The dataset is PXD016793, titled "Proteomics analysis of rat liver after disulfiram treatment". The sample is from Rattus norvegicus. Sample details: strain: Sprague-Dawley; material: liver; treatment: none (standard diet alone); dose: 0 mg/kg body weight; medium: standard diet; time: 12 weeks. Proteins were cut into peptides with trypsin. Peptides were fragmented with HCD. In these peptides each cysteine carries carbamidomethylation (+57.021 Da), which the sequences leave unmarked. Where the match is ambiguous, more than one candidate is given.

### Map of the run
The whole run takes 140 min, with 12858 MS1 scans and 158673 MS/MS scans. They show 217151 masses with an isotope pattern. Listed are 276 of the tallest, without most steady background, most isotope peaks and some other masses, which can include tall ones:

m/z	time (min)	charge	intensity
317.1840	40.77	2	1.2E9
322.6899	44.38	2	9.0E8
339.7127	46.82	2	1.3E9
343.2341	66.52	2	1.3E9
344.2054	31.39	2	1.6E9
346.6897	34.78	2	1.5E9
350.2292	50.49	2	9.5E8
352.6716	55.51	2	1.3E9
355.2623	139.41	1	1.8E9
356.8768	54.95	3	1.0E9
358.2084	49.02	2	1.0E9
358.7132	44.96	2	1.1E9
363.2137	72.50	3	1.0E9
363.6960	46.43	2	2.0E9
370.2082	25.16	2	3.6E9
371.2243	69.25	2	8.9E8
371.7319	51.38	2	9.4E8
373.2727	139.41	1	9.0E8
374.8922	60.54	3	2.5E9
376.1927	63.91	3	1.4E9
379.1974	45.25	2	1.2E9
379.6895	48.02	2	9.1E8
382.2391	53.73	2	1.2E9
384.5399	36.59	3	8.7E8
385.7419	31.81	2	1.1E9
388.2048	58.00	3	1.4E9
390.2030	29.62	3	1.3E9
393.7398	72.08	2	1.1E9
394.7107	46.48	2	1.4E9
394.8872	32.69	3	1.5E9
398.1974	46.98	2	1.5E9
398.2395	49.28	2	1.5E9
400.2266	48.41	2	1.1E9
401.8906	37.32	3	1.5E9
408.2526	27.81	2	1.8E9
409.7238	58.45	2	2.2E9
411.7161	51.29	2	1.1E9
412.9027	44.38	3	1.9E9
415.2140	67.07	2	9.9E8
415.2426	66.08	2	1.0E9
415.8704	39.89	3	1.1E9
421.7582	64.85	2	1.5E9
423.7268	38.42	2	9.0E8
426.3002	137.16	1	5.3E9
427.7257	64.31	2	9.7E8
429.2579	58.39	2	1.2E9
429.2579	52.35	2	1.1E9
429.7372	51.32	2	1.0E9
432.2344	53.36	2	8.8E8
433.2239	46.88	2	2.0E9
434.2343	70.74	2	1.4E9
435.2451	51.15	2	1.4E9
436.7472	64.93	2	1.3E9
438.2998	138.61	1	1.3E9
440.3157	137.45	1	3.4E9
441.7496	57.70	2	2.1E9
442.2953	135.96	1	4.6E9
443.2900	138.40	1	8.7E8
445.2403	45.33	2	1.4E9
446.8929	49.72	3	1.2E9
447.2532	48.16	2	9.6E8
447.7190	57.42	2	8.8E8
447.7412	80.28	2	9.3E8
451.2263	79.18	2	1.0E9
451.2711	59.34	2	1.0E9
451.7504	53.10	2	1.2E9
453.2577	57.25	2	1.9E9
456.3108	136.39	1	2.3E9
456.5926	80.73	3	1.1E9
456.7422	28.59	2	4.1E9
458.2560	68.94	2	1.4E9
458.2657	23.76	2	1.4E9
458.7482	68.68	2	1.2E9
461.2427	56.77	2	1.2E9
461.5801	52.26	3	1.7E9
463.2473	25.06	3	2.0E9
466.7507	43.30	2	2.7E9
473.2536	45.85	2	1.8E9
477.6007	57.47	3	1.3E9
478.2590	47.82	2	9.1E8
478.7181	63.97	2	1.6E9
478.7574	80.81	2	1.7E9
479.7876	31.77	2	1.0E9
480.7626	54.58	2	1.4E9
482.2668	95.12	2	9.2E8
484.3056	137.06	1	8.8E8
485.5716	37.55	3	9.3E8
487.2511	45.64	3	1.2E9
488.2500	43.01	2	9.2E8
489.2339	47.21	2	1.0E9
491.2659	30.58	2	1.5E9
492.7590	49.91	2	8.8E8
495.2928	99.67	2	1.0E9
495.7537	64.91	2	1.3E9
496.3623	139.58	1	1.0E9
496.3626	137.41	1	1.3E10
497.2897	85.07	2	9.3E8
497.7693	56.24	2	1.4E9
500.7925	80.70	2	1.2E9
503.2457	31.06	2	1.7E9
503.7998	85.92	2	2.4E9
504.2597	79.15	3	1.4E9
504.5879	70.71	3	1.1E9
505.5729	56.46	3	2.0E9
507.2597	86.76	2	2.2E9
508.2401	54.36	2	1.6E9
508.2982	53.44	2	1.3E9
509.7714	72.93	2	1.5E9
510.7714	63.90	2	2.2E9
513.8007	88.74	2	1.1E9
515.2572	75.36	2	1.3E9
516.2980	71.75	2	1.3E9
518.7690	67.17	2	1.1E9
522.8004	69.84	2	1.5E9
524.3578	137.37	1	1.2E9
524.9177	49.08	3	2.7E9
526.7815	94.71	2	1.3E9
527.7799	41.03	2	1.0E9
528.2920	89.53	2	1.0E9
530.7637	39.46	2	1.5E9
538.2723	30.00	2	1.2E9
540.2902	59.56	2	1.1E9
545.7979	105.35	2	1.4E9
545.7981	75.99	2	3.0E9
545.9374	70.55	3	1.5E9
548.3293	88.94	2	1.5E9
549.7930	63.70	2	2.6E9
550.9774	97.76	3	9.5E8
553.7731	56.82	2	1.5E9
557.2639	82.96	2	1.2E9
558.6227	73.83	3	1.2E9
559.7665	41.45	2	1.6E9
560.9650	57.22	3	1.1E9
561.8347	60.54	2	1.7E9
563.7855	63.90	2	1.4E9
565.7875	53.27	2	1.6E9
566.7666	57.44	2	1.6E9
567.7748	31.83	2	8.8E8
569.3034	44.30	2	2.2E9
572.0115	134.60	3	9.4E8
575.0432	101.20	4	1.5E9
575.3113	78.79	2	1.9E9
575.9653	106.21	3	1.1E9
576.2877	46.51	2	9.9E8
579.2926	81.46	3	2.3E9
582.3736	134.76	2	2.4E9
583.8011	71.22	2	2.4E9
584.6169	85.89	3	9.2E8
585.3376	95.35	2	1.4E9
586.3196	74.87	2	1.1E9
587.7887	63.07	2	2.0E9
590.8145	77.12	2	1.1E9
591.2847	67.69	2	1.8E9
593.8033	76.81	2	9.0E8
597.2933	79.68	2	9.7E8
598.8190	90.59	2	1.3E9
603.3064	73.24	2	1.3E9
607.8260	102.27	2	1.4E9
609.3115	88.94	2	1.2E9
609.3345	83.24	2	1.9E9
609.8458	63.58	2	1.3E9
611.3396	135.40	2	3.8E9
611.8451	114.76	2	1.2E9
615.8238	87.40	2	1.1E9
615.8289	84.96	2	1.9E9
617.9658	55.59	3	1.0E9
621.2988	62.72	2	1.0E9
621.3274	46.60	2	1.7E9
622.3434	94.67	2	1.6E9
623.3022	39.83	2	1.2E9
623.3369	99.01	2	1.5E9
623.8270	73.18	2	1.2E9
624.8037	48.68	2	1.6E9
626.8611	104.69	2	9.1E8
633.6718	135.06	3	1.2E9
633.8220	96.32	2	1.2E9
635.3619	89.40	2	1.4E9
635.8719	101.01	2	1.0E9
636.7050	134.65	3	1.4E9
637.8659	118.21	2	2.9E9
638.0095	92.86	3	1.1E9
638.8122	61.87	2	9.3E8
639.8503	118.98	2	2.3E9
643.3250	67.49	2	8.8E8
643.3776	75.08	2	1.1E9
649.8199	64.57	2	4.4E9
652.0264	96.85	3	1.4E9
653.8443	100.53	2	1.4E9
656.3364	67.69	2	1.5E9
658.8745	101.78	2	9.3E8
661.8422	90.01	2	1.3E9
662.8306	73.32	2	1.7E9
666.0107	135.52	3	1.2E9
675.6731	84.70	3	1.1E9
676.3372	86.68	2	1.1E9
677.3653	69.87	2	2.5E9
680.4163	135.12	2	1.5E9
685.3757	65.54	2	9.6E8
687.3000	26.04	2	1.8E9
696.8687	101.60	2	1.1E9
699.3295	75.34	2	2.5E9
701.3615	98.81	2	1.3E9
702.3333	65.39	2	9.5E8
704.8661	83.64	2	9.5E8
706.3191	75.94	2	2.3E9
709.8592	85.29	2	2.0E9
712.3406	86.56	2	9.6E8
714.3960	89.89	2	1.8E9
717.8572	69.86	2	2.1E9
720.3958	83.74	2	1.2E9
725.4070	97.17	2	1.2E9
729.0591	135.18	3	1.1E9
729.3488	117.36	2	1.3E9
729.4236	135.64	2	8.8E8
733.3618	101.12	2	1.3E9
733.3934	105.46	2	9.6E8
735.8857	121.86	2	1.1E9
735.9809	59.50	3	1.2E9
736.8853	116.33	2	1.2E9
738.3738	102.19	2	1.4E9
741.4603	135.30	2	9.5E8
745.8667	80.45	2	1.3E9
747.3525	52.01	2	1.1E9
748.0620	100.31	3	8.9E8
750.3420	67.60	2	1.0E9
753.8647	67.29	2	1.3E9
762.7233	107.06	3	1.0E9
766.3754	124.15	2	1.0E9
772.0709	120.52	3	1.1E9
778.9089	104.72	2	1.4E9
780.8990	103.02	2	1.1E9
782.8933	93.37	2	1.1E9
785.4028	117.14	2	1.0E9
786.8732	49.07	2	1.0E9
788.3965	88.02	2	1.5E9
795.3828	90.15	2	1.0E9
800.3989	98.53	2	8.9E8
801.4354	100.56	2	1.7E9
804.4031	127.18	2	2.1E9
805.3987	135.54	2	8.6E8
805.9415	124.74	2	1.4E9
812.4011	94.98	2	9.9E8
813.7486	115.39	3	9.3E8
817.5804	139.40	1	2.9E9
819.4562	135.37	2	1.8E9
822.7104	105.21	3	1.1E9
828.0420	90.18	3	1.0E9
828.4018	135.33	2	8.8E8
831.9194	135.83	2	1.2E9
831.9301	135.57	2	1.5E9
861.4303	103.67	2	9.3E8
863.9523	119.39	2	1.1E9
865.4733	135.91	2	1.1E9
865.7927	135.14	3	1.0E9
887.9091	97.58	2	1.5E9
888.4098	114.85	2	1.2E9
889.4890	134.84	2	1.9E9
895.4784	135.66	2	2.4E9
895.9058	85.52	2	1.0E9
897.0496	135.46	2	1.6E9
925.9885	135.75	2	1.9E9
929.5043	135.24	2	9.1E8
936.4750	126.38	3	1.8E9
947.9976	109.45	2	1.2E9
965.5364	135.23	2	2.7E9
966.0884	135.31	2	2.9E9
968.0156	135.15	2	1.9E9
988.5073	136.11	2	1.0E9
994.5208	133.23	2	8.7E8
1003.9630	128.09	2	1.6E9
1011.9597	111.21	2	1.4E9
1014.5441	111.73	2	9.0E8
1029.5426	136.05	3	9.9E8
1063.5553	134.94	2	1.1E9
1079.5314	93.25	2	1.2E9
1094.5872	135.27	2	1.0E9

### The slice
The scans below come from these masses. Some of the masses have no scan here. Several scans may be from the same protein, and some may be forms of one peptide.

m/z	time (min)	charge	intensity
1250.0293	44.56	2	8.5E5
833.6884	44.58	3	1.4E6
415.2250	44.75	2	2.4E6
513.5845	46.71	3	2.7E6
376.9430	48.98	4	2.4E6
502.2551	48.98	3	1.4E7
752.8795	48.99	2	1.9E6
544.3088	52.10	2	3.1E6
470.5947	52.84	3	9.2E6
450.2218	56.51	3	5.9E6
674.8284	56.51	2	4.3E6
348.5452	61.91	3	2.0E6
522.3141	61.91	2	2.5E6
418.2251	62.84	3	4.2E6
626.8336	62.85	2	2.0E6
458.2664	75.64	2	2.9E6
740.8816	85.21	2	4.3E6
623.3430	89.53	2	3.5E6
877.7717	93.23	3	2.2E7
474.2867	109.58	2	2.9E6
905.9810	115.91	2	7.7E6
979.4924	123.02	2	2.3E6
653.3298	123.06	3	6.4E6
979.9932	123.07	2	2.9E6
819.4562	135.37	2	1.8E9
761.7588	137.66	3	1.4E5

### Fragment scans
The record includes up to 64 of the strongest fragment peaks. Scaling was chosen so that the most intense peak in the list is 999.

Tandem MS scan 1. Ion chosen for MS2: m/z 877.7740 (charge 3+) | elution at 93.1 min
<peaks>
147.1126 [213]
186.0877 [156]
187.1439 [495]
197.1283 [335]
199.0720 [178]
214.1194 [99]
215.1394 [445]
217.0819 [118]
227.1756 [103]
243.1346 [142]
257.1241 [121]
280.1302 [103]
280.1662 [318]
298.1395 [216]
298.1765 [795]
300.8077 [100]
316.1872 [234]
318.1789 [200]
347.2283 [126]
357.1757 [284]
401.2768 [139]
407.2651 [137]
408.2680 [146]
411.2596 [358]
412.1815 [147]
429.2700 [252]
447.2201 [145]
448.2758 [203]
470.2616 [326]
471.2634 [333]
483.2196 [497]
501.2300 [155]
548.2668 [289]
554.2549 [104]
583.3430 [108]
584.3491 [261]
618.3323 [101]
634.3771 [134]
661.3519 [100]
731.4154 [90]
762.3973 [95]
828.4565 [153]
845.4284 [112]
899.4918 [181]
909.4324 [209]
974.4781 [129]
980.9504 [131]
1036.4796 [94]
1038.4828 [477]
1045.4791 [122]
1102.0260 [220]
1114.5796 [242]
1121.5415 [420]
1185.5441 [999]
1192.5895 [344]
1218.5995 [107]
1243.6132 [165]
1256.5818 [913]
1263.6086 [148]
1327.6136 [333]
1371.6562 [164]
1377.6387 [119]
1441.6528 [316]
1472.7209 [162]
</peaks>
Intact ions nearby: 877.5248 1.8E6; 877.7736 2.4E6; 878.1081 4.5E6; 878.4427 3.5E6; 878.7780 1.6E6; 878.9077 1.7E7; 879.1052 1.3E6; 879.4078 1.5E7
Candidate peptides:
* LTTIIEETEETQESQAGHSVTSLK (prob. 99%)
Peaks accounted for: y1+ at 147.1126 | y3+ at 347.2283 | y4+ at 448.2758 | y6+ at 634.3771 | y8+ at 828.4565 | y9+ at 899.4918 | y11+ at 1114.5796 | y12+ at 1243.6132 | y14+ at 1472.7209 | y18++ at 980.9504 | y19++ at 1045.4791 | y20++ at 1102.0260 | b2+ at 215.1394 | b3+ at 316.1872 | b4+ at 429.2700 | y19-H2O++ at 1036.4796 | b2-H2O+ at 197.1283 | b3-H2O+ at 298.1765 | b4-H2O+ at 411.2596 | b12-NH3+ at 1371.6562 | a2+ at 187.1439 | a4+ at 401.2768 | internal QAG at 257.1241

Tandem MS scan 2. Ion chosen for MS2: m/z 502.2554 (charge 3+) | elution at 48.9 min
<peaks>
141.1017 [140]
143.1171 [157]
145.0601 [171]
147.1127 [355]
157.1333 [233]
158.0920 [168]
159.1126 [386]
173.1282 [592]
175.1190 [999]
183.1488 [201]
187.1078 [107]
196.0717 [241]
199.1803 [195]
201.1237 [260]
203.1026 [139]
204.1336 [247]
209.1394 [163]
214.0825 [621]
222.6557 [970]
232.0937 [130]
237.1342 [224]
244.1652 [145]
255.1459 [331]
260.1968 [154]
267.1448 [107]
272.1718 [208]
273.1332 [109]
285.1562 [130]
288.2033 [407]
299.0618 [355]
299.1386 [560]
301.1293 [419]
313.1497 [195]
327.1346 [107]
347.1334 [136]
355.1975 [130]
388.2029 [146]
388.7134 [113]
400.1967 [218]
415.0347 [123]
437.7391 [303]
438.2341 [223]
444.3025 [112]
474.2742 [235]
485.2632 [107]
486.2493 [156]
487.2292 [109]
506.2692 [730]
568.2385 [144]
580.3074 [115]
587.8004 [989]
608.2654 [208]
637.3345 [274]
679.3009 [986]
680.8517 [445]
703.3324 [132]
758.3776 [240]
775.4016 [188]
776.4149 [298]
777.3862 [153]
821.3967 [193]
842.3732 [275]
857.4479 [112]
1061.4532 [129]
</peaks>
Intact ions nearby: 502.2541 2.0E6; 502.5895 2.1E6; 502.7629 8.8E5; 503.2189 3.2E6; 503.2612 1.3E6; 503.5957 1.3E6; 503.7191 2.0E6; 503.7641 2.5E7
Candidate peptides:
* GSSVYHVSEDLRR (prob. 99%)
Peaks accounted for: y1+ at 175.1190 | y3+ at 444.3025 | y3++ at 222.6557 | y6+ at 775.4016 | y6++ at 388.2029 | y7++ at 437.7391 | y8++ at 506.2692 | y9++ at 587.8004 | y10++ at 637.3345 | y11++ at 680.8517 | b2+ at 145.0601 | b3+ at 232.0937 | b10+ at 1061.4532 | y1-NH3+ at 158.0920 | y6-NH3+ at 758.3776 | y7-NH3+ at 857.4479 | b3-H2O+ at 214.0825 | b4-H2O+ at 313.1497 | internal SV-CO at 159.1126 | internal SV at 187.1078 | internal HV-CO at 209.1394 | internal HV at 237.1342 | internal YH-CO at 273.1332 | internal YH at 301.1293 | internal VYH at 400.1967 | internal SVYH at 487.2292

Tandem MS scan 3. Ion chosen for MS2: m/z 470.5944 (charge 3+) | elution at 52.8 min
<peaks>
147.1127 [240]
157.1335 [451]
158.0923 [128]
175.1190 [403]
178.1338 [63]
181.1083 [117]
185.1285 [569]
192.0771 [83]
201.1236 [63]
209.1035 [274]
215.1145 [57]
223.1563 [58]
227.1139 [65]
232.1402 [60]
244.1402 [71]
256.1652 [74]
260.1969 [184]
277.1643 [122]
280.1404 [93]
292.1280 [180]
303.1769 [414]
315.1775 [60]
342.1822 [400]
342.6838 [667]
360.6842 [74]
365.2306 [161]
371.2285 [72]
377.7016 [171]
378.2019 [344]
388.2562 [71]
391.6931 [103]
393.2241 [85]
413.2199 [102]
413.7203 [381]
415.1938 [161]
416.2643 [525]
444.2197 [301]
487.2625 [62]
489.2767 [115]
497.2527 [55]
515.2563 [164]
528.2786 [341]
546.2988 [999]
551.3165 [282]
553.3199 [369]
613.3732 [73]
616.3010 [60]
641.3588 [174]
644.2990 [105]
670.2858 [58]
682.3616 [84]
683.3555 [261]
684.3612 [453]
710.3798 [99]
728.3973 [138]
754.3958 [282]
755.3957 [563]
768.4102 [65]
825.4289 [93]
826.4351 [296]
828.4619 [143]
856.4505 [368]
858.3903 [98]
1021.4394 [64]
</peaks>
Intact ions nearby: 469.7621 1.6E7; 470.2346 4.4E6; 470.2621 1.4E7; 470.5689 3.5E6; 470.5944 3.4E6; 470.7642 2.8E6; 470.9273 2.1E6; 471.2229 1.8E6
Candidate peptides:
* REELLSQHLAGR via the M+1 peak (prob. 99%)
Peaks accounted for: y1+ at 175.1190 | y2+ at 232.1402 | y3+ at 303.1769 | y4+ at 416.2643 | y5+ at 553.3199 | y5++ at 277.1643 | y7+ at 768.4102 | b3+ at 415.1938 | b4+ at 528.2786 | b5+ at 641.3588 | b6+ at 728.3973 | b7+ at 856.4505 | y1-NH3+ at 158.0923 | y2-NH3+ at 215.1145 | y9-NH3++ at 489.2767 | b6-H2O+ at 710.3798 | a7+ at 828.4619

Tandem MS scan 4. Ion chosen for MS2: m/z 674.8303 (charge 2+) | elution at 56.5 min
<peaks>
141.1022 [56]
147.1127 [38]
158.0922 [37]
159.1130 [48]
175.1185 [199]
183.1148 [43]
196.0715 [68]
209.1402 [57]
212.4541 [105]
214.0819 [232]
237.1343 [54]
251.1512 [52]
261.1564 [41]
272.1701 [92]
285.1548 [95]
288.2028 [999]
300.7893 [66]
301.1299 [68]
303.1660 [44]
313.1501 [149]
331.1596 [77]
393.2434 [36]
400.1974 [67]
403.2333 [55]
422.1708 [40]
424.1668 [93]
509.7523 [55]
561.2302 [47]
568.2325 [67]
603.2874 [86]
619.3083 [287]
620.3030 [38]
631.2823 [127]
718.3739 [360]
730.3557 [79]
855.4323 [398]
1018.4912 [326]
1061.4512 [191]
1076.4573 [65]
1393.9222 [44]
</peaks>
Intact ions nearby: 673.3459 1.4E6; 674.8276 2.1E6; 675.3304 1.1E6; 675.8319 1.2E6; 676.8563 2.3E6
Relative to scan 2, this peptide measures about 156.10 Da lighter. Recurring here: scan 2's b10+ and y1+. Moved by the same mass, divided by the ion's charge: scan 2's y3+ to 288.2028 (y2+ here), y6+ to 619.3083 (y5+ here), y9++ to 509.7523 (y8++ here).
Candidate peptides:
* GSSVYHVSEDLR (prob. 99%)
Peaks accounted for: y1+ at 175.1185 | y2+ at 288.2028 | y3+ at 403.2333 | y5+ at 619.3083 | y6+ at 718.3739 | y7+ at 855.4323 | y8+ at 1018.4912 | y8++ at 509.7523 | b4+ at 331.1596 | b6+ at 631.2823 | b7+ at 730.3557 | b10+ at 1061.4512 | y1-NH3+ at 158.0922 | b3-H2O+ at 214.0819 | b4-H2O+ at 313.1501 | b8-H2O++ at 400.1974 | a4+ at 303.1660 | a6+ at 603.2874 | internal HV-CO at 209.1402 | internal HV at 237.1343 | internal YH at 301.1299

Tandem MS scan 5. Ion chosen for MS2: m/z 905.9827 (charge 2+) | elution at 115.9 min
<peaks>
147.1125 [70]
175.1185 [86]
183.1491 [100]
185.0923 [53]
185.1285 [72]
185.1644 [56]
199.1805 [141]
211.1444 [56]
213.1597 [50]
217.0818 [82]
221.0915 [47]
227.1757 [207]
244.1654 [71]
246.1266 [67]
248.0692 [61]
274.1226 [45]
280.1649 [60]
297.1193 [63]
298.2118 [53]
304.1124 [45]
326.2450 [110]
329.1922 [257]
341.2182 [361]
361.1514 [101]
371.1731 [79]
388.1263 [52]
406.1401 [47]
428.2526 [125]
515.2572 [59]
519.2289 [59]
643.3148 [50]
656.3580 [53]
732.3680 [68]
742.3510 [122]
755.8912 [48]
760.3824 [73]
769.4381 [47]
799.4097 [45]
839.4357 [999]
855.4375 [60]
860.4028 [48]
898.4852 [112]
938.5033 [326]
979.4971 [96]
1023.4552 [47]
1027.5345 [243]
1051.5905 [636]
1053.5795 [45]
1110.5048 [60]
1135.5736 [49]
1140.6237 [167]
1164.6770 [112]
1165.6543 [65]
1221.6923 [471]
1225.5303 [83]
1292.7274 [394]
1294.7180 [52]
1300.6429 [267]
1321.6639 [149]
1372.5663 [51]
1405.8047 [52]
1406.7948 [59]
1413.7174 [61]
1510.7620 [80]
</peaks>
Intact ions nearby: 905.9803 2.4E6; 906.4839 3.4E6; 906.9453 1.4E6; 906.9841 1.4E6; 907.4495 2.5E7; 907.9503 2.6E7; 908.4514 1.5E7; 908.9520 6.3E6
Candidate peptides:
* GTSCIAGILVPVQGEPGR (prob. 99%)
Peaks accounted for: y1+ at 175.1185 | y3+ at 329.1922 | y5+ at 515.2572 | y6+ at 643.3148 | y8+ at 839.4357 | y9+ at 938.5033 | y10+ at 1051.5905 | y11+ at 1164.6770 | y12+ at 1221.6923 | y13+ at 1292.7274 | y14+ at 1405.8047 | b4+ at 406.1401 | b4-H2O+ at 388.1263 | b8-H2O+ at 742.3510 | b9-H2O+ at 855.4375 | internal IA at 185.1285 | internal LV-CO at 185.1644 | internal LV at 213.1597 | internal CI-CO at 246.1266 | internal SC at 248.0692 | internal CI at 274.1226 | internal SCI at 361.1514
Looks chimeric with: IIVIM(ox)DSYDNDLVER, 2+, precursor 905.95. Ions: b2+ at 227.1757 | b3+ at 326.2450 | y9+ at 1110.5048 | y10+ at 1225.5303 | y11+ at 1372.5663

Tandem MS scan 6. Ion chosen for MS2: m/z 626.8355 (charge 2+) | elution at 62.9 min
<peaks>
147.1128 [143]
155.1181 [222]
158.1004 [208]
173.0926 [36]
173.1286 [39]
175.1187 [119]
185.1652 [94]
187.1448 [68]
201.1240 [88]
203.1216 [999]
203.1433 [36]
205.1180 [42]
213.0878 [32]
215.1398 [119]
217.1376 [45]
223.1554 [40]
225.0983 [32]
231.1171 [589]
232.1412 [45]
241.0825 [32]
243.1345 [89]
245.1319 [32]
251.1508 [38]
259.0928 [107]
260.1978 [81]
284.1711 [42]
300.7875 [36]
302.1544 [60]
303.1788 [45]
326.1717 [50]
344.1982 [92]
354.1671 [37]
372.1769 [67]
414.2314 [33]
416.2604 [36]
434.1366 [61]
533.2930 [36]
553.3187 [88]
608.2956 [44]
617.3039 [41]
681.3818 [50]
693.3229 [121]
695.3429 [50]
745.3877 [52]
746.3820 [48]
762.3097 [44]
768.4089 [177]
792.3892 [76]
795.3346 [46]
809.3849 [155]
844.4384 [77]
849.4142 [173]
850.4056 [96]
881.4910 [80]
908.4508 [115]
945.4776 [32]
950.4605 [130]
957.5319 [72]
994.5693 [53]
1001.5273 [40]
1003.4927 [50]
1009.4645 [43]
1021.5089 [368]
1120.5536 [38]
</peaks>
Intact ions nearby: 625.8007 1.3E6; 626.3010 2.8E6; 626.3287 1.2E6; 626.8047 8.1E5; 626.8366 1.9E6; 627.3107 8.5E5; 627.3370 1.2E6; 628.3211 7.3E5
Candidate peptides:
* EELLSQHLAGR (prob. 90%)
Peaks accounted for: y1+ at 175.1187 | y2+ at 232.1412 | y3+ at 303.1788 | y4+ at 416.2604 | y5+ at 553.3187 | y6+ at 681.3818 | y7+ at 768.4089 | y8+ at 881.4910 | y9+ at 994.5693 | b2+ at 259.0928 | b3+ at 372.1769 | b2-H2O+ at 241.0825 | b3-H2O+ at 354.1671

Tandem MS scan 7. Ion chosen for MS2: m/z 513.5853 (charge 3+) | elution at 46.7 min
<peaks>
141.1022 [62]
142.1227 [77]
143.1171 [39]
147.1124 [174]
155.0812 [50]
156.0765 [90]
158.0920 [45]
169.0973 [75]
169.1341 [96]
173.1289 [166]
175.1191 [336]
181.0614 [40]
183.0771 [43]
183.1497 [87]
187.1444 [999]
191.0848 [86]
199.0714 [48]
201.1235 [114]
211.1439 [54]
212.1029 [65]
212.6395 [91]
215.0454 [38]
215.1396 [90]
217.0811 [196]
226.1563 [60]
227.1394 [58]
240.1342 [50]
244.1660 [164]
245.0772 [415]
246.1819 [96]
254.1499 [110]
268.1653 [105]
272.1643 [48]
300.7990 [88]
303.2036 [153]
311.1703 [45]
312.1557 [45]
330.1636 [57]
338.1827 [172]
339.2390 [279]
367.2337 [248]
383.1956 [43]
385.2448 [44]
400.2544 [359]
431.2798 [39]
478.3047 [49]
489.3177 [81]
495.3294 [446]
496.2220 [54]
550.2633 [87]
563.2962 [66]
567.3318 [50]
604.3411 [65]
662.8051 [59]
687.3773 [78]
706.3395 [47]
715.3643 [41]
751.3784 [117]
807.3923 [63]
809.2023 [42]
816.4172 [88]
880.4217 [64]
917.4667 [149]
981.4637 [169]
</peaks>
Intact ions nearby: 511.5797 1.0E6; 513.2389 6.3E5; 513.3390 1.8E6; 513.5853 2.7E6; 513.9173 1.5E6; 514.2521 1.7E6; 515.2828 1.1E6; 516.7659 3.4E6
Candidate peptides:
* TIDEVTEM(ox)DSVKR (prob. 99%)
Peaks accounted for: y1+ at 175.1191 | y4+ at 489.3177 | y5+ at 604.3411 | y6+ at 751.3784 | y7+ at 880.4217 | y8+ at 981.4637 | y11++ at 662.8051 | b2+ at 215.1396 | b3+ at 330.1636 | y1-NH3+ at 158.0920 | y6-CH4SO+ at 687.3773 | y7-CH4SO+ at 816.4172 | y8-CH4SO+ at 917.4667 | b3-H2O+ at 312.1557 | a2+ at 187.1444

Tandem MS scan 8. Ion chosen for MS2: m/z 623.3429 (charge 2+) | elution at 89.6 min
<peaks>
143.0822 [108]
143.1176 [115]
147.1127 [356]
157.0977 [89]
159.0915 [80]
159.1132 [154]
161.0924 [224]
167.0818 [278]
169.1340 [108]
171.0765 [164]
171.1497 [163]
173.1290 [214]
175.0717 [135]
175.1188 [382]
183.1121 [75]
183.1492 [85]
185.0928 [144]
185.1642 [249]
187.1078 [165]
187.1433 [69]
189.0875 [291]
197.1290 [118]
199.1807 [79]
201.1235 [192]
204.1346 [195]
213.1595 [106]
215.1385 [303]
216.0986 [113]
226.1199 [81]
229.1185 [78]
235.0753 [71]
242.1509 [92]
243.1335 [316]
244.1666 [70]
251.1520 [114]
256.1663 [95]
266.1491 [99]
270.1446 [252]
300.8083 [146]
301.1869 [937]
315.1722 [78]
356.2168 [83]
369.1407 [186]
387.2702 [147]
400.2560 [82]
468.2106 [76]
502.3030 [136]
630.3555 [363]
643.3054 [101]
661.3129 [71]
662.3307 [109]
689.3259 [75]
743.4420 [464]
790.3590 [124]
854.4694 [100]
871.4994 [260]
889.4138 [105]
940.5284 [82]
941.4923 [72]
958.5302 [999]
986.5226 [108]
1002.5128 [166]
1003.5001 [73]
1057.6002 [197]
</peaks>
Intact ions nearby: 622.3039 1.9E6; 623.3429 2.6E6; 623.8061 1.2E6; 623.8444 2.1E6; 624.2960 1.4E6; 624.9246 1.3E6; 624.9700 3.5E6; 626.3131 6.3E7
Candidate peptides:
* TSVSQLQDIVR (prob. 99%)
Peaks accounted for: y1+ at 175.1188 | y3+ at 387.2702 | y4+ at 502.3030 | y5+ at 630.3555 | y6+ at 743.4420 | y7+ at 871.4994 | y8+ at 958.5302 | y9+ at 1057.6002 | b2+ at 189.0875 | y7-NH3+ at 854.4694 | y8-H2O+ at 940.5284 | b2-H2O+ at 171.0765 | b3-H2O+ at 270.1446 | a2+ at 161.0924

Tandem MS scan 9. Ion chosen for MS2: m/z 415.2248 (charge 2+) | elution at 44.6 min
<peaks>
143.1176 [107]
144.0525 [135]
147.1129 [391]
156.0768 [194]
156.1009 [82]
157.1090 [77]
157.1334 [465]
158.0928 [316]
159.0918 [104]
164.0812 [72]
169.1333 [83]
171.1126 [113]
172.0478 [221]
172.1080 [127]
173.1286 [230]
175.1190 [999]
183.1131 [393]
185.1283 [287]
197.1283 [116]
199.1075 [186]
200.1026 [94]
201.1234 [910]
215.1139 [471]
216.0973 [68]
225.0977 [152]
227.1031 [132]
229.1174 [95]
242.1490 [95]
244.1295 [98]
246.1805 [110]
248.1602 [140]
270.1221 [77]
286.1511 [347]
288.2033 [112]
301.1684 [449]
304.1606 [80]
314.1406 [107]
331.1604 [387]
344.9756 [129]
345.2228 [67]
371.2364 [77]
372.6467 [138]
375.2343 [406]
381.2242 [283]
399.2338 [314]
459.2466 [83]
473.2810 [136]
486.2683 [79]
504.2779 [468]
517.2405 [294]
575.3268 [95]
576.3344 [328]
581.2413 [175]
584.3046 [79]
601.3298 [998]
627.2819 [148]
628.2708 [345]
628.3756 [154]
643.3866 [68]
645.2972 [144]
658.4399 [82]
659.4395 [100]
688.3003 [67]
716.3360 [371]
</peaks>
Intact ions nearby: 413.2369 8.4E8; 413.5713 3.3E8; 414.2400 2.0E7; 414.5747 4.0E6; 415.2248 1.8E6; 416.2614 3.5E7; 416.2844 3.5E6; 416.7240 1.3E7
Candidate peptides:
* EVPESLR (prob. 95%)
Peaks accounted for: y1+ at 175.1190 | y2+ at 288.2033 | y3+ at 375.2343 | y4+ at 504.2779 | y5+ at 601.3298 | y5++ at 301.1684 | b2+ at 229.1174 | y1-H2O+ at 157.1090 | y1-NH3+ at 158.0928 | y4-H2O+ at 486.2683 | y4-NH3++ at 244.1295 | y5-NH3+ at 584.3046 | a2+ at 201.1234

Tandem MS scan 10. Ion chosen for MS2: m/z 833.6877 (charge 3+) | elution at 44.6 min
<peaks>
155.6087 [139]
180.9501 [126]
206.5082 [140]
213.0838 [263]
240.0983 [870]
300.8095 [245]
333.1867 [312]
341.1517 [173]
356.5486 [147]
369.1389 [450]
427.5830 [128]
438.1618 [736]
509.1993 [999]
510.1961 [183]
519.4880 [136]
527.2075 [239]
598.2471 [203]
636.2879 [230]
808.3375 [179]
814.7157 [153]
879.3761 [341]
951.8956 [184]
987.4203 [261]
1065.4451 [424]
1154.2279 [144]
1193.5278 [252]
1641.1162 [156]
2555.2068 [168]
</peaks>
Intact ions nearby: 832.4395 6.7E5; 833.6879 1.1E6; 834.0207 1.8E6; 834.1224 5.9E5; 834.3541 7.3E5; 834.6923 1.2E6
Candidate peptides:
* (pyro)-QQESAAGSSGAYADKGEAGDSTDSAR (prob. 90%)
Peaks accounted for: y3+ at 333.1867 | y6+ at 636.2879 | y8+ at 808.3375 | y9+ at 879.3761 | y11+ at 1065.4451 | y12+ at 1193.5278 | b2+ at 240.0983 | b3+ at 369.1389 | b5+ at 527.2075 | b6+ at 598.2471 | b4-H2O+ at 438.1618 | b5-H2O+ at 509.1993 | a3+ at 341.1517

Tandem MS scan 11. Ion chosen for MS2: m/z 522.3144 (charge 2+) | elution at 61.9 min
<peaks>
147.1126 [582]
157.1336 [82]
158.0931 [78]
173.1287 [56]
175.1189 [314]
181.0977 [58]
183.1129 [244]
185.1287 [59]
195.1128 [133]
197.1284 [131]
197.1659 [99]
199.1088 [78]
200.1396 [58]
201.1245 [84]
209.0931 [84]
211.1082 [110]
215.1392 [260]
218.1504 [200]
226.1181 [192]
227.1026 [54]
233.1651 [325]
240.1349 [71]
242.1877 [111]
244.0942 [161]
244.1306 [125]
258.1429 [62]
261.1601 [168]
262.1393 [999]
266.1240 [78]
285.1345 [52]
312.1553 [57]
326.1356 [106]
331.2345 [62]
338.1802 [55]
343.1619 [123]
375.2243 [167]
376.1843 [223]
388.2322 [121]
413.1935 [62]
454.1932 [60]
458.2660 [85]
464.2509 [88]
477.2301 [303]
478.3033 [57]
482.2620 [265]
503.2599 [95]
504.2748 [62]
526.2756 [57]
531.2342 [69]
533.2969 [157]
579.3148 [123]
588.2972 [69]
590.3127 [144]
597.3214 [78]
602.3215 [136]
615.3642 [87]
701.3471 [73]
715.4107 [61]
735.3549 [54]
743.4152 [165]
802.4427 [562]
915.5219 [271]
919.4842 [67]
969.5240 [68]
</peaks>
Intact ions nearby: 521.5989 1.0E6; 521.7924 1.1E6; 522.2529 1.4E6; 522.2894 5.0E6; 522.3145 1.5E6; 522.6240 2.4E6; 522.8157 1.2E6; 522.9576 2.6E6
Candidate peptides:
* KLSLVDVNR (prob. 99%)
Peaks accounted for: y1+ at 175.1189 | y3+ at 388.2322 | y4+ at 503.2599 | y5+ at 602.3215 | y6+ at 715.4107 | y7+ at 802.4427 | y8+ at 915.5219 | y8++ at 458.2660 | b2+ at 242.1877 | y1-NH3+ at 158.0931
Looks chimeric with: ELKEPPQGAHFLAK, 3+, precursor 522.29. Ions: y1+ at 147.1126 | y2+ at 218.1504 | y3+ at 331.2345 | y4+ at 478.3033 | b5+ at 597.3214 | y5+ at 615.3642

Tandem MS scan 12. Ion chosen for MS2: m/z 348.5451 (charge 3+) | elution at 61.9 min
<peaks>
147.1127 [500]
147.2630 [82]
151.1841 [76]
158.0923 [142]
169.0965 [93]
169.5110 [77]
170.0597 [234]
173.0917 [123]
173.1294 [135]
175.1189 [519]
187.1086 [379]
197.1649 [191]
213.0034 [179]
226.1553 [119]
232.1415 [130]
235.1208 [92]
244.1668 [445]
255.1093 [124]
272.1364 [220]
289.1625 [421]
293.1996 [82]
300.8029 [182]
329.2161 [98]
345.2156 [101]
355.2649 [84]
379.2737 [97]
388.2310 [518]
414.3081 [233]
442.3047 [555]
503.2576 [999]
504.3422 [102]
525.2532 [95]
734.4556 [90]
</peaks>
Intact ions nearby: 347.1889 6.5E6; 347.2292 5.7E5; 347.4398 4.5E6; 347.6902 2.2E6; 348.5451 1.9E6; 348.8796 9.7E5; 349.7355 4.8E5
Same neutral mass as scan 11, in a different charge state and at about the same time. Shared peaks include scan 11's y1+, y3+ and y4+.
Candidate peptides:
* KLSLVDVNR (prob. 99%)
Peaks accounted for: y1+ at 175.1189 | y2+ at 289.1625 | y3+ at 388.2310 | y4+ at 503.2576 | b3+ at 329.2161 | b4+ at 442.3047 | y1-NH3+ at 158.0923 | y2-NH3+ at 272.1364 | a4+ at 414.3081

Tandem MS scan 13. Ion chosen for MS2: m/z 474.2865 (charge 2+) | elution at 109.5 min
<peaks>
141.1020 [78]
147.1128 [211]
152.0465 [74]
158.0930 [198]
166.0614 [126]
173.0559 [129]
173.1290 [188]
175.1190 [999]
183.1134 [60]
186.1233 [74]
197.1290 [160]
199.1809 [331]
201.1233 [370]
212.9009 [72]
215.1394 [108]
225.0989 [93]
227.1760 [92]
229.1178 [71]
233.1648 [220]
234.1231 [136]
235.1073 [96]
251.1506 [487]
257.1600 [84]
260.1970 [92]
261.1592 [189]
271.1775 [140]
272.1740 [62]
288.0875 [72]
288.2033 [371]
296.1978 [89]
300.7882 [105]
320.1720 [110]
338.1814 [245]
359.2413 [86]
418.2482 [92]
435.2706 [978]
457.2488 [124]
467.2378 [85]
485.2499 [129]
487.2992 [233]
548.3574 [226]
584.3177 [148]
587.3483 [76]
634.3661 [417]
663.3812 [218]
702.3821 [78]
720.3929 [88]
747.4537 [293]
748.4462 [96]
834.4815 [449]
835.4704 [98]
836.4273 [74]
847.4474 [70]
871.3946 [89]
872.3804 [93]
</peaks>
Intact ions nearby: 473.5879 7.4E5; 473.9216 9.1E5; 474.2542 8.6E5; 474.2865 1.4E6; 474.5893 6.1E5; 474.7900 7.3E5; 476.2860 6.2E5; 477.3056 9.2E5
Candidate peptides:
* LSLFQAIR (prob. 98%)
Peaks accounted for: y1+ at 175.1190 | y2+ at 288.2033 | y3+ at 359.2413 | y4+ at 487.2992 | y5+ at 634.3661 | y6+ at 747.4537 | y7+ at 834.4815 | b2+ at 201.1233 | y1-NH3+ at 158.0930 | y2-NH3+ at 271.1775 | b2-H2O+ at 183.1134 | b3-H2O+ at 296.1978 | a2+ at 173.1290
Looks chimeric with: LHSFVGDDIFLR, 3+, precursor 473.59. Ions: b2+ at 251.1506 | b3+ at 338.1814 | y3+ at 435.2706 | b4+ at 485.2499 | y4+ at 548.3574 | b5+ at 584.3177 | y5+ at 663.3812 | b8+ at 871.3946

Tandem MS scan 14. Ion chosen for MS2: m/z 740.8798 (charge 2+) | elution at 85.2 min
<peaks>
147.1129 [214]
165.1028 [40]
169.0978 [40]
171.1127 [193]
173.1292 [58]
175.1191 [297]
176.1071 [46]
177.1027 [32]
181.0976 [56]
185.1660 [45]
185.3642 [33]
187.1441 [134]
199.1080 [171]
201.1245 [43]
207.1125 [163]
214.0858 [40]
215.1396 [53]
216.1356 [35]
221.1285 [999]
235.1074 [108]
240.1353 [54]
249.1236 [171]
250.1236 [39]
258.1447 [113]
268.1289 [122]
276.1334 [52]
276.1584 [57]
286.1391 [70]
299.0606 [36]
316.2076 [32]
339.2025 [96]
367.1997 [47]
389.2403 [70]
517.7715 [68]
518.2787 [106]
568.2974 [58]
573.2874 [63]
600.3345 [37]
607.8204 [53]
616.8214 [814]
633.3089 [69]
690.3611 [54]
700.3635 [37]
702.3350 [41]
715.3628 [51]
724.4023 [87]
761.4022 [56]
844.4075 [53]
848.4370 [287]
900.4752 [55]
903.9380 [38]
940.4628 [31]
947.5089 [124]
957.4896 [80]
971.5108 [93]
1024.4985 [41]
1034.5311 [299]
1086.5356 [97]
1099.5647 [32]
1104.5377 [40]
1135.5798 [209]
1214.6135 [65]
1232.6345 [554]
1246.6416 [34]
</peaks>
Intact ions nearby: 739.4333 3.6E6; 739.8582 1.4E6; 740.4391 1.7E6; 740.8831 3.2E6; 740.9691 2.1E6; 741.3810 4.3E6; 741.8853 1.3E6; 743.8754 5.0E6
Candidate peptides:
* SFFQATVEHSLSK (prob. 90%)
Peaks accounted for: y1+ at 147.1129 | y6+ at 700.3635 | y8+ at 900.4752 | y9+ at 971.5108 | y10+ at 1099.5647 | y11+ at 1246.6416 | b2+ at 235.1074 | y2-H2O+ at 216.1356 | a2+ at 207.1125

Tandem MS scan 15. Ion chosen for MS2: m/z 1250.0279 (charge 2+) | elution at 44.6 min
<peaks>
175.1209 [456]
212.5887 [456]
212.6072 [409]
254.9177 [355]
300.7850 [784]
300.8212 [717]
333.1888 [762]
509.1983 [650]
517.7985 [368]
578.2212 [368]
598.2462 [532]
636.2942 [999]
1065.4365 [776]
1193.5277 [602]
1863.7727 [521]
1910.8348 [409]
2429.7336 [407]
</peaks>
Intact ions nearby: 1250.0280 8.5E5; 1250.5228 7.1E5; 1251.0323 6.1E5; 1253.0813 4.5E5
The same neutral mass as scan 10, in a different charge state and at about the same time. The peaks in common include scan 10's b6+, y3+, y6+, y11+ and y12+.
Candidate peptides:
* (pyro)-QQESAAGSSGAYADKGEAGDSTDSAR (prob. 60%)
Peaks accounted for: y1+ at 175.1209 | y3+ at 333.1888 | y6+ at 636.2942 | y11+ at 1065.4365 | y12+ at 1193.5277 | b6+ at 598.2462 | b20+ at 1863.7727 | b5-H2O+ at 509.1983

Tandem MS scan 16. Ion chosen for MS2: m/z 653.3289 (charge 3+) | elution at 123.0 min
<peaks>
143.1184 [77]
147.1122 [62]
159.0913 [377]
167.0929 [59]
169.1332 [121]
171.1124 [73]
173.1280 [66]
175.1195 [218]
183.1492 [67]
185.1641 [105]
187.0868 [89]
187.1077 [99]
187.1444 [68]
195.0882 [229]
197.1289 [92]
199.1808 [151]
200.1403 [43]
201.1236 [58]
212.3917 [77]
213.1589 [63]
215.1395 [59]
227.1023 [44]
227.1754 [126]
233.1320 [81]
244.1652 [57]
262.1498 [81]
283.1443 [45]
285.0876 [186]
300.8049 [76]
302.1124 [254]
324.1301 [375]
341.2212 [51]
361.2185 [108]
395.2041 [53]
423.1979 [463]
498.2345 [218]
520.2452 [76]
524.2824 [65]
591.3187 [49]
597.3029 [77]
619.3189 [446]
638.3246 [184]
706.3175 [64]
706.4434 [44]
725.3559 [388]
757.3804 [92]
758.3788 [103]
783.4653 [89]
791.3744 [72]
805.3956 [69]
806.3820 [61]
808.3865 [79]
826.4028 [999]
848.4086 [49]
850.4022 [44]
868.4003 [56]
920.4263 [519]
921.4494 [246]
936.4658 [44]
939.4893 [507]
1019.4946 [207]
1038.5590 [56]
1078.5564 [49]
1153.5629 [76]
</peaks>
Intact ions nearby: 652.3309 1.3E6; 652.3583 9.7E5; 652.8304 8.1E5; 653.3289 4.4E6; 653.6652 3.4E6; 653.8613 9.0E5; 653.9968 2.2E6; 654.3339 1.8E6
Candidate peptides:
* GHEVPVWDVLTSNYVSR (prob. 99%)
Peaks accounted for: y1+ at 175.1195 | y2+ at 262.1498 | y3+ at 361.2185 | y4+ at 524.2824 | y5+ at 638.3246 | y6+ at 725.3559 | y7+ at 826.4028 | y8+ at 939.4893 | y9+ at 1038.5590 | b2+ at 195.0882 | b3+ at 324.1301 | b4+ at 423.1979 | b5+ at 520.2452 | b6+ at 619.3189 | b7+ at 805.3956 | b8+ at 920.4263 | b9+ at 1019.4946 | y7-H2O+ at 808.3865 | a2+ at 167.0929 | a4+ at 395.2041 | internal VP-CO at 169.1332 | internal VL-CO at 185.1641 | internal VS at 187.1077 | internal LT-CO at 187.1444 | internal VP at 197.1289 | internal VL at 213.1589 | internal LT at 215.1395 | internal WD at 302.1124 | internal PVWD at 498.2345 | internal PVWDV at 597.3029 | imm. W at 159.0913

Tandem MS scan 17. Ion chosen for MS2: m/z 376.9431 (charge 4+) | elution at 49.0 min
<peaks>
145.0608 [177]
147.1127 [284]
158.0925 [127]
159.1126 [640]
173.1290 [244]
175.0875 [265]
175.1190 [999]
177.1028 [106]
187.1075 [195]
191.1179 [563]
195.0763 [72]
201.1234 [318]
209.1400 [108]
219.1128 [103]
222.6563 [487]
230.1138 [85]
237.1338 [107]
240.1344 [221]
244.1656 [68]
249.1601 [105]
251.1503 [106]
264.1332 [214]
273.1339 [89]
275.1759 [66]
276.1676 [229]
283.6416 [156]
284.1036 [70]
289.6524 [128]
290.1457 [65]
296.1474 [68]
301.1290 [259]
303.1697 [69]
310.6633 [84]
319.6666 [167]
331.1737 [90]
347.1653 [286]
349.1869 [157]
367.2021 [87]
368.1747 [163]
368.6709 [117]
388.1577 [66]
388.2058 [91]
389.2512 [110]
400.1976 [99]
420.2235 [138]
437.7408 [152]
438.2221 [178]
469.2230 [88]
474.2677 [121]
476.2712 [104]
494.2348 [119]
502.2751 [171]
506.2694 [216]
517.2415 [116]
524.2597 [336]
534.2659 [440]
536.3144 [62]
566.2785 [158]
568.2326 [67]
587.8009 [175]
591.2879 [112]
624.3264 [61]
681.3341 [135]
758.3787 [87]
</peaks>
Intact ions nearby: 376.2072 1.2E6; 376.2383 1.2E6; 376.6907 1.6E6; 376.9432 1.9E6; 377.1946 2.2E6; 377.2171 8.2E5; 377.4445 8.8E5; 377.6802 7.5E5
Same neutral mass as scan 2, in a different charge state and at about the same time. Recurring here: scan 2's b2+, y1+, y3++, y6++, y7++, y8++ and y9++.
Candidate peptides:
* GSSVYHVSEDLRR (prob. 99%)
Peaks accounted for: y1+ at 175.1190 | y3++ at 222.6563 | y6++ at 388.2058 | y7++ at 437.7408 | y8++ at 506.2694 | y9++ at 587.8009 | b2+ at 145.0608 | y1-NH3+ at 158.0925 | y6-NH3+ at 758.3787 | internal VYH at 400.1976

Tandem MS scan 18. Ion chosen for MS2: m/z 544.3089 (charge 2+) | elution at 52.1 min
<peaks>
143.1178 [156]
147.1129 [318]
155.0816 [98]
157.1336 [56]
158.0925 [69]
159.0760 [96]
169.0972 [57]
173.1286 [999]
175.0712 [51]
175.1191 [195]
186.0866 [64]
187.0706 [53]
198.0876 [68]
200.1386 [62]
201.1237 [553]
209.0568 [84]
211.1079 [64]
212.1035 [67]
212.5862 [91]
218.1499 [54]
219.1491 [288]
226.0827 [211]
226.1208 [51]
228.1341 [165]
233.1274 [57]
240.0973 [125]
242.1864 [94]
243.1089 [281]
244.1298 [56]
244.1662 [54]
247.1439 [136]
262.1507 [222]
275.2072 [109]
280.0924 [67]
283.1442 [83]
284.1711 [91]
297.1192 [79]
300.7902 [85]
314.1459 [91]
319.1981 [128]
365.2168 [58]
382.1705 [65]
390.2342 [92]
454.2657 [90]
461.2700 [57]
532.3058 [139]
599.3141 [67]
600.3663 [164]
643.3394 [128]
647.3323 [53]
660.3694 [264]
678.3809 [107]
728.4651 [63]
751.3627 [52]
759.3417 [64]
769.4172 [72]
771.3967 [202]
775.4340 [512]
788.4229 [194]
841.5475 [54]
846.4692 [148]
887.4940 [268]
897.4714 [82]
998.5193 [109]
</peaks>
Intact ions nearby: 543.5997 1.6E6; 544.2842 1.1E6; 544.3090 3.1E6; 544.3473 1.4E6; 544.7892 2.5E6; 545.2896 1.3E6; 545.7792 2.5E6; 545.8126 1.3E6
Candidate peptides:
* SIVQQAAATAK (prob. 99%)
Peaks accounted for: y1+ at 147.1129 | y2+ at 218.1499 | y3+ at 319.1981 | y4+ at 390.2342 | y5+ at 461.2700 | y6+ at 532.3058 | y7+ at 660.3694 | y8+ at 788.4229 | y9+ at 887.4940 | b2+ at 201.1237 | b8+ at 769.4172 | y2-H2O+ at 200.1386 | y7-NH3+ at 643.3394 | y8-NH3+ at 771.3967 | a2+ at 173.1286 | internal AAT-H2O at 226.1208 | internal AAT at 244.1298
Looks chimeric with: NQAPPGLYTK, 2+, precursor 544.79. Ions: b2+ at 243.1089 | b3+ at 314.1459 | y6+ at 678.3809 | y7+ at 775.4340 | y8+ at 846.4692

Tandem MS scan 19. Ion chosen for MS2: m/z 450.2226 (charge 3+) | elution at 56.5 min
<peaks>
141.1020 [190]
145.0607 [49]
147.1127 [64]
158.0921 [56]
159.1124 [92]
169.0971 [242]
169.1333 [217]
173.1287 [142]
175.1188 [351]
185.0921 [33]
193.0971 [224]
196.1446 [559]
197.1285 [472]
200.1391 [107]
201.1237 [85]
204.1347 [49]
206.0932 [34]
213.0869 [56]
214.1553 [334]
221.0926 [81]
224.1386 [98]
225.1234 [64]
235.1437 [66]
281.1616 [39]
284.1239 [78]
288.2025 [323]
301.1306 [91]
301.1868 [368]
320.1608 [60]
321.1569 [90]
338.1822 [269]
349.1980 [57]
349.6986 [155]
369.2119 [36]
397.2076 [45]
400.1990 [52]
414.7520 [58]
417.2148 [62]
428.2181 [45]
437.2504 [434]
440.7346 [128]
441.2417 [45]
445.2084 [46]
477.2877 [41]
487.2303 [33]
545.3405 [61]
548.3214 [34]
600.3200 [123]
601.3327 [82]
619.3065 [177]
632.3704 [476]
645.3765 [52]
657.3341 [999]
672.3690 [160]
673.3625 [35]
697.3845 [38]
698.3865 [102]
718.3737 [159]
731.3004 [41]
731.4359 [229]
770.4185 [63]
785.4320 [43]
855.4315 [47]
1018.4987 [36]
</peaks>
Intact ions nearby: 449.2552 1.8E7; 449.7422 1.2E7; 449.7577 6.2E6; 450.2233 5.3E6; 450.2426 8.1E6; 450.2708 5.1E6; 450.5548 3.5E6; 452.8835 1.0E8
The same neutral mass as scan 4, at another charge and at about the same time. Shared peaks include that scan's y1+, y2+, y5+, y6+, y7+ and y8+.
Candidate peptides:
* GSSVYHVSEDLR (prob. 90%)
Peaks accounted for: y1+ at 175.1188 | y2+ at 288.2025 | y5+ at 619.3065 | y6+ at 718.3737 | y7+ at 855.4315 | y7++ at 428.2181 | y8+ at 1018.4987 | b2+ at 145.0607 | y1-NH3+ at 158.0921

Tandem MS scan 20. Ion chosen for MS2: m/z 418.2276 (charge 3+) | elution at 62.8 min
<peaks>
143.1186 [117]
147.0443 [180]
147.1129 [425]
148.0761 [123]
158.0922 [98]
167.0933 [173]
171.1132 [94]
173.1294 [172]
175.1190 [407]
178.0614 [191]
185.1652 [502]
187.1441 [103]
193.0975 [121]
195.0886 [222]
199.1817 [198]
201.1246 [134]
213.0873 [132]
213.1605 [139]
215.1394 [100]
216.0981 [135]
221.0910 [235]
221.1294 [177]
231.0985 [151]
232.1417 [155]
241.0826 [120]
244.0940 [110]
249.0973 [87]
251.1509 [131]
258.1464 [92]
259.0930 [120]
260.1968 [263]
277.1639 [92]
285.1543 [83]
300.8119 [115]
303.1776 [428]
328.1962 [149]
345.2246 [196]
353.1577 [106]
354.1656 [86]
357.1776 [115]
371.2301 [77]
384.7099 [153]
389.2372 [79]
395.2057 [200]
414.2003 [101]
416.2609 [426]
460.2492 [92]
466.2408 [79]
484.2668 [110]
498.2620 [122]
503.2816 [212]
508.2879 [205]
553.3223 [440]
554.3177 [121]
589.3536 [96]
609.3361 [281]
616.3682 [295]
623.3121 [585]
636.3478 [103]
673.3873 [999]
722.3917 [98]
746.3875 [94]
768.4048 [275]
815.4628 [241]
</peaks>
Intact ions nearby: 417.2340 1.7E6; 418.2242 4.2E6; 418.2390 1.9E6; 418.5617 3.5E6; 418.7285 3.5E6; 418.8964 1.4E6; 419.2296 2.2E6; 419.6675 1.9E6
Same neutral mass as scan 6, in a different charge state and at about the same time. Shared peaks include scan 6's b2+, y1+, y2+, y3+, y4+, y5+ and y7+.
Candidate peptides:
* EELLSQHLAGR (prob. 99%)
Peaks accounted for: y1+ at 175.1190 | y2+ at 232.1417 | y3+ at 303.1776 | y4+ at 416.2609 | y5+ at 553.3223 | y5++ at 277.1639 | y7+ at 768.4048 | y7++ at 384.7099 | b2+ at 259.0930 | y1-NH3+ at 158.0922 | b2-H2O+ at 241.0826 | b3-H2O+ at 354.1656 | a2+ at 231.0985 | internal SQH at 353.1577 | internal LSQH at 466.2408

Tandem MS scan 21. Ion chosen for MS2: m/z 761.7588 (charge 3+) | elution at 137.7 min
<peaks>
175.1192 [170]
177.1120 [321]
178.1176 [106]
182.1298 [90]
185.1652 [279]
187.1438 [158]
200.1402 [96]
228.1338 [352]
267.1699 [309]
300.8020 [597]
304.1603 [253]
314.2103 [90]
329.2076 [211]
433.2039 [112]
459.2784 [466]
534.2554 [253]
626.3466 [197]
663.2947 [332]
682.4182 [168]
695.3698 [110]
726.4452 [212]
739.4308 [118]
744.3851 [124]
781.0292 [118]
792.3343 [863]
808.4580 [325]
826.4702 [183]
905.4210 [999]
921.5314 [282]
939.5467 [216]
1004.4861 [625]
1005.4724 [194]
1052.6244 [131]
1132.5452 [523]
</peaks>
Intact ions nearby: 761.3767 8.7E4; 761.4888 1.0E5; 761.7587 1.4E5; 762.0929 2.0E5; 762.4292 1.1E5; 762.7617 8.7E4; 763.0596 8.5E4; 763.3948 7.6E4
Candidate peptides:
* LGVNELISILVQVIEETEER (prob. 90%)
Peaks accounted for: y1+ at 175.1192 | y2+ at 304.1603 | y3+ at 433.2039 | y4+ at 534.2554 | y5+ at 663.2947 | y6+ at 792.3343 | y7+ at 905.4210 | y8+ at 1004.4861 | y9+ at 1132.5452 | b6+ at 626.3466 | b7+ at 739.4308 | b8+ at 826.4702 | b9+ at 939.5467 | b10+ at 1052.6244 | b8-H2O+ at 808.4580 | b9-H2O+ at 921.5314 | internal VQ-CO at 200.1402 | internal VQ at 228.1338

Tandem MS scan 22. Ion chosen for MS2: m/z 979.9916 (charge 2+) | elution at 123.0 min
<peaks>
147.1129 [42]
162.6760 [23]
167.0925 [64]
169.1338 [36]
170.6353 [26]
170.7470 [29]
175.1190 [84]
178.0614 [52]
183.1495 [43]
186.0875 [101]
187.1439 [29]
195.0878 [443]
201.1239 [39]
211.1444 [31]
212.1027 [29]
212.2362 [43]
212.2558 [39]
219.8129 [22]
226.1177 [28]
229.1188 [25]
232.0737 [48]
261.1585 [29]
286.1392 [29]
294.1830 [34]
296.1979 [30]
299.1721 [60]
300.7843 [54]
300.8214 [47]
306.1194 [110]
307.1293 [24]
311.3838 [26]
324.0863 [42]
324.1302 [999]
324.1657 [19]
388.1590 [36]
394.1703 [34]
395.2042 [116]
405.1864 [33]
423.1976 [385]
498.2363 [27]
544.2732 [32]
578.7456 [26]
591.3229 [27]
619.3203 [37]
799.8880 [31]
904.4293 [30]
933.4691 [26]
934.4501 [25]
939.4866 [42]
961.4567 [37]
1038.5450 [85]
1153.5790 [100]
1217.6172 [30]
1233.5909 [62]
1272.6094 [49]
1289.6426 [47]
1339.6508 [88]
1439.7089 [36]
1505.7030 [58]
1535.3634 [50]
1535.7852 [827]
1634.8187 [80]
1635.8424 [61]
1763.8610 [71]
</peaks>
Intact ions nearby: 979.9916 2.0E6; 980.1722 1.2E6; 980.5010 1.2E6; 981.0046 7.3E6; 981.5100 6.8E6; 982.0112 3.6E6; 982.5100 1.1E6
Candidate peptides:
* GHEVPVWDVLTSNYVSR via the M+1 peak (prob. 99%)
Peaks accounted for: y1+ at 175.1190 | y8+ at 939.4866 | y9+ at 1038.5450 | y10+ at 1153.5790 | y11+ at 1339.6508 | y13+ at 1535.7852 | b2+ at 195.0878 | b3+ at 324.1302 | b4+ at 423.1976 | b6+ at 619.3203 | b3-H2O+ at 306.1194 | b4-H2O+ at 405.1864 | a2+ at 167.0925 | a4+ at 395.2042 | a6+ at 591.3229 | internal EV-CO at 201.1239 | internal EV at 229.1188 | internal VPV at 296.1979 | internal PVWD at 498.2363

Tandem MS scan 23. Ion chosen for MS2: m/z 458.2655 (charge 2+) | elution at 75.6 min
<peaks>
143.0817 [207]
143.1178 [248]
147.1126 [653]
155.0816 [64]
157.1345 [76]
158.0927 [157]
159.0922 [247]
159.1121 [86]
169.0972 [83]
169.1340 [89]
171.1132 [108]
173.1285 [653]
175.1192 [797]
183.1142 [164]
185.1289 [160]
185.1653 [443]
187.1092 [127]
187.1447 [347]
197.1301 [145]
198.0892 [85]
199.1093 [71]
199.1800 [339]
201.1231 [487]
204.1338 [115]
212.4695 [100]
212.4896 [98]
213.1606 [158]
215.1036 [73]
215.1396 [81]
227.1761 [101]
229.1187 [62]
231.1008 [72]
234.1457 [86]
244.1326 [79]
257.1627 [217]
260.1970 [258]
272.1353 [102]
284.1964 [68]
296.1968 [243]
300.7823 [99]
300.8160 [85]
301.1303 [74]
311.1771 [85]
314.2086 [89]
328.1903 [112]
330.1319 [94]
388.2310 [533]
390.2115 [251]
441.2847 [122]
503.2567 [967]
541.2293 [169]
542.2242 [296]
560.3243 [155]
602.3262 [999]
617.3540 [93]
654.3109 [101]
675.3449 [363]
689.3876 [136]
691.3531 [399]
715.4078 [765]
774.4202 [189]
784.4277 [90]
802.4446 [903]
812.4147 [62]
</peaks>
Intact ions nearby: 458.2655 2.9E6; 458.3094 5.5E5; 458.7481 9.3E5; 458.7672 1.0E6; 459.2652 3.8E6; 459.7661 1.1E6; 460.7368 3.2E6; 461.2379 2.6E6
Compared with scan 12, the neutral mass is about 128.10 Da lighter. Recurring here: scan 12's y1+, y3+ and y4+. Shifted by that mass: that scan's b3+ to 201.1231 (b2+ here), b4+ to 314.2086 (b3+ here).
Candidate peptides:
* LSLVDVNR (prob. 99%)
Peaks accounted for: y1+ at 175.1192 | y3+ at 388.2310 | y4+ at 503.2567 | y5+ at 602.3262 | y6+ at 715.4078 | y7+ at 802.4446 | b2+ at 201.1231 | b3+ at 314.2086 | y1-NH3+ at 158.0927 | y2-NH3+ at 272.1353 | y7-H2O+ at 784.4277 | b2-H2O+ at 183.1142 | b3-H2O+ at 296.1968 | a2+ at 173.1285 | internal LV-CO at 185.1653 | internal VD-CO at 187.1092 | internal LV at 213.1606 | internal VD at 215.1036

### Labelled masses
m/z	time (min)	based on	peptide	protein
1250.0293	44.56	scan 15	(pyro)-QQESAAGSSGAYADKGEAGDSTDSAR (uncertain)	Eppk1, if the peptide is right
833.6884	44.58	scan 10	(pyro)-QQESAAGSSGAYADKGEAGDSTDSAR	Eppk1
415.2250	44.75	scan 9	EVPESLR	Eppk1
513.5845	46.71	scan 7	TIDEVTEM(ox)DSVKR	Eppk1
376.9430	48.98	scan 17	GSSVYHVSEDLRR	Eppk1
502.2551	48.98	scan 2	GSSVYHVSEDLRR	Eppk1
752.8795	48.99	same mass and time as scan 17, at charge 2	GSSVYHVSEDLRR	Eppk1
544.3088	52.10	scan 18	SIVQQAAATAK	Eppk1
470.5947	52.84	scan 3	REELLSQHLAGR via the M+1 peak	Eppk1
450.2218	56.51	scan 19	GSSVYHVSEDLR	Eppk1
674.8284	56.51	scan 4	GSSVYHVSEDLR	Eppk1
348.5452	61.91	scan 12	KLSLVDVNR	Spryd4
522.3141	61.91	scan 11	KLSLVDVNR	Spryd4
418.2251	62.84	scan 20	EELLSQHLAGR	Eppk1
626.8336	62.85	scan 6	EELLSQHLAGR	Eppk1
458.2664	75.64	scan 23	LSLVDVNR	Spryd4
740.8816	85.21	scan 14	SFFQATVEHSLSK	Eppk1
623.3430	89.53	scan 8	TSVSQLQDIVR	Eppk1
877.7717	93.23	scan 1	LTTIIEETEETQESQAGHSVTSLK	Eppk1
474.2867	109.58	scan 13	LSLFQAIR	Eppk1
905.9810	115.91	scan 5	GTSCIAGILVPVQGEPGR	Eppk1
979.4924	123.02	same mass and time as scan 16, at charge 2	GHEVPVWDVLTSNYVSR	Eppk1
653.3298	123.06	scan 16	GHEVPVWDVLTSNYVSR	Eppk1
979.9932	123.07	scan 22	GHEVPVWDVLTSNYVSR via the M+1 peak	Eppk1
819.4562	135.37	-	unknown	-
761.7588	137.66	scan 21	LGVNELISILVQVIEETEER	Eppk1

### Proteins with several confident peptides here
- Scans 1, 2, 3, 4, 5, 6, 7, 8, 9, 10, 13, 14, 16, 17, 18, 19, 20, 21 and 22: 15 peptides of Epiplakin 1 (Eppk1, A0A8I6AHY5). These scans cover residues 138-145, 307-319, 555-565, 1178-1188, 2230-2247, 2429-2441, 2470-2476, 2531-2547, 2571-2620, 2660-2691 and 2729-2741 of its 4488 residues. Scan 15 may belong here too.
- Scans 11, 12 and 23: 2 peptides of SPRY domain-containing protein 4 (Spryd4, Q4FZT8). These scans cover residues 161-169 of its 207 residues.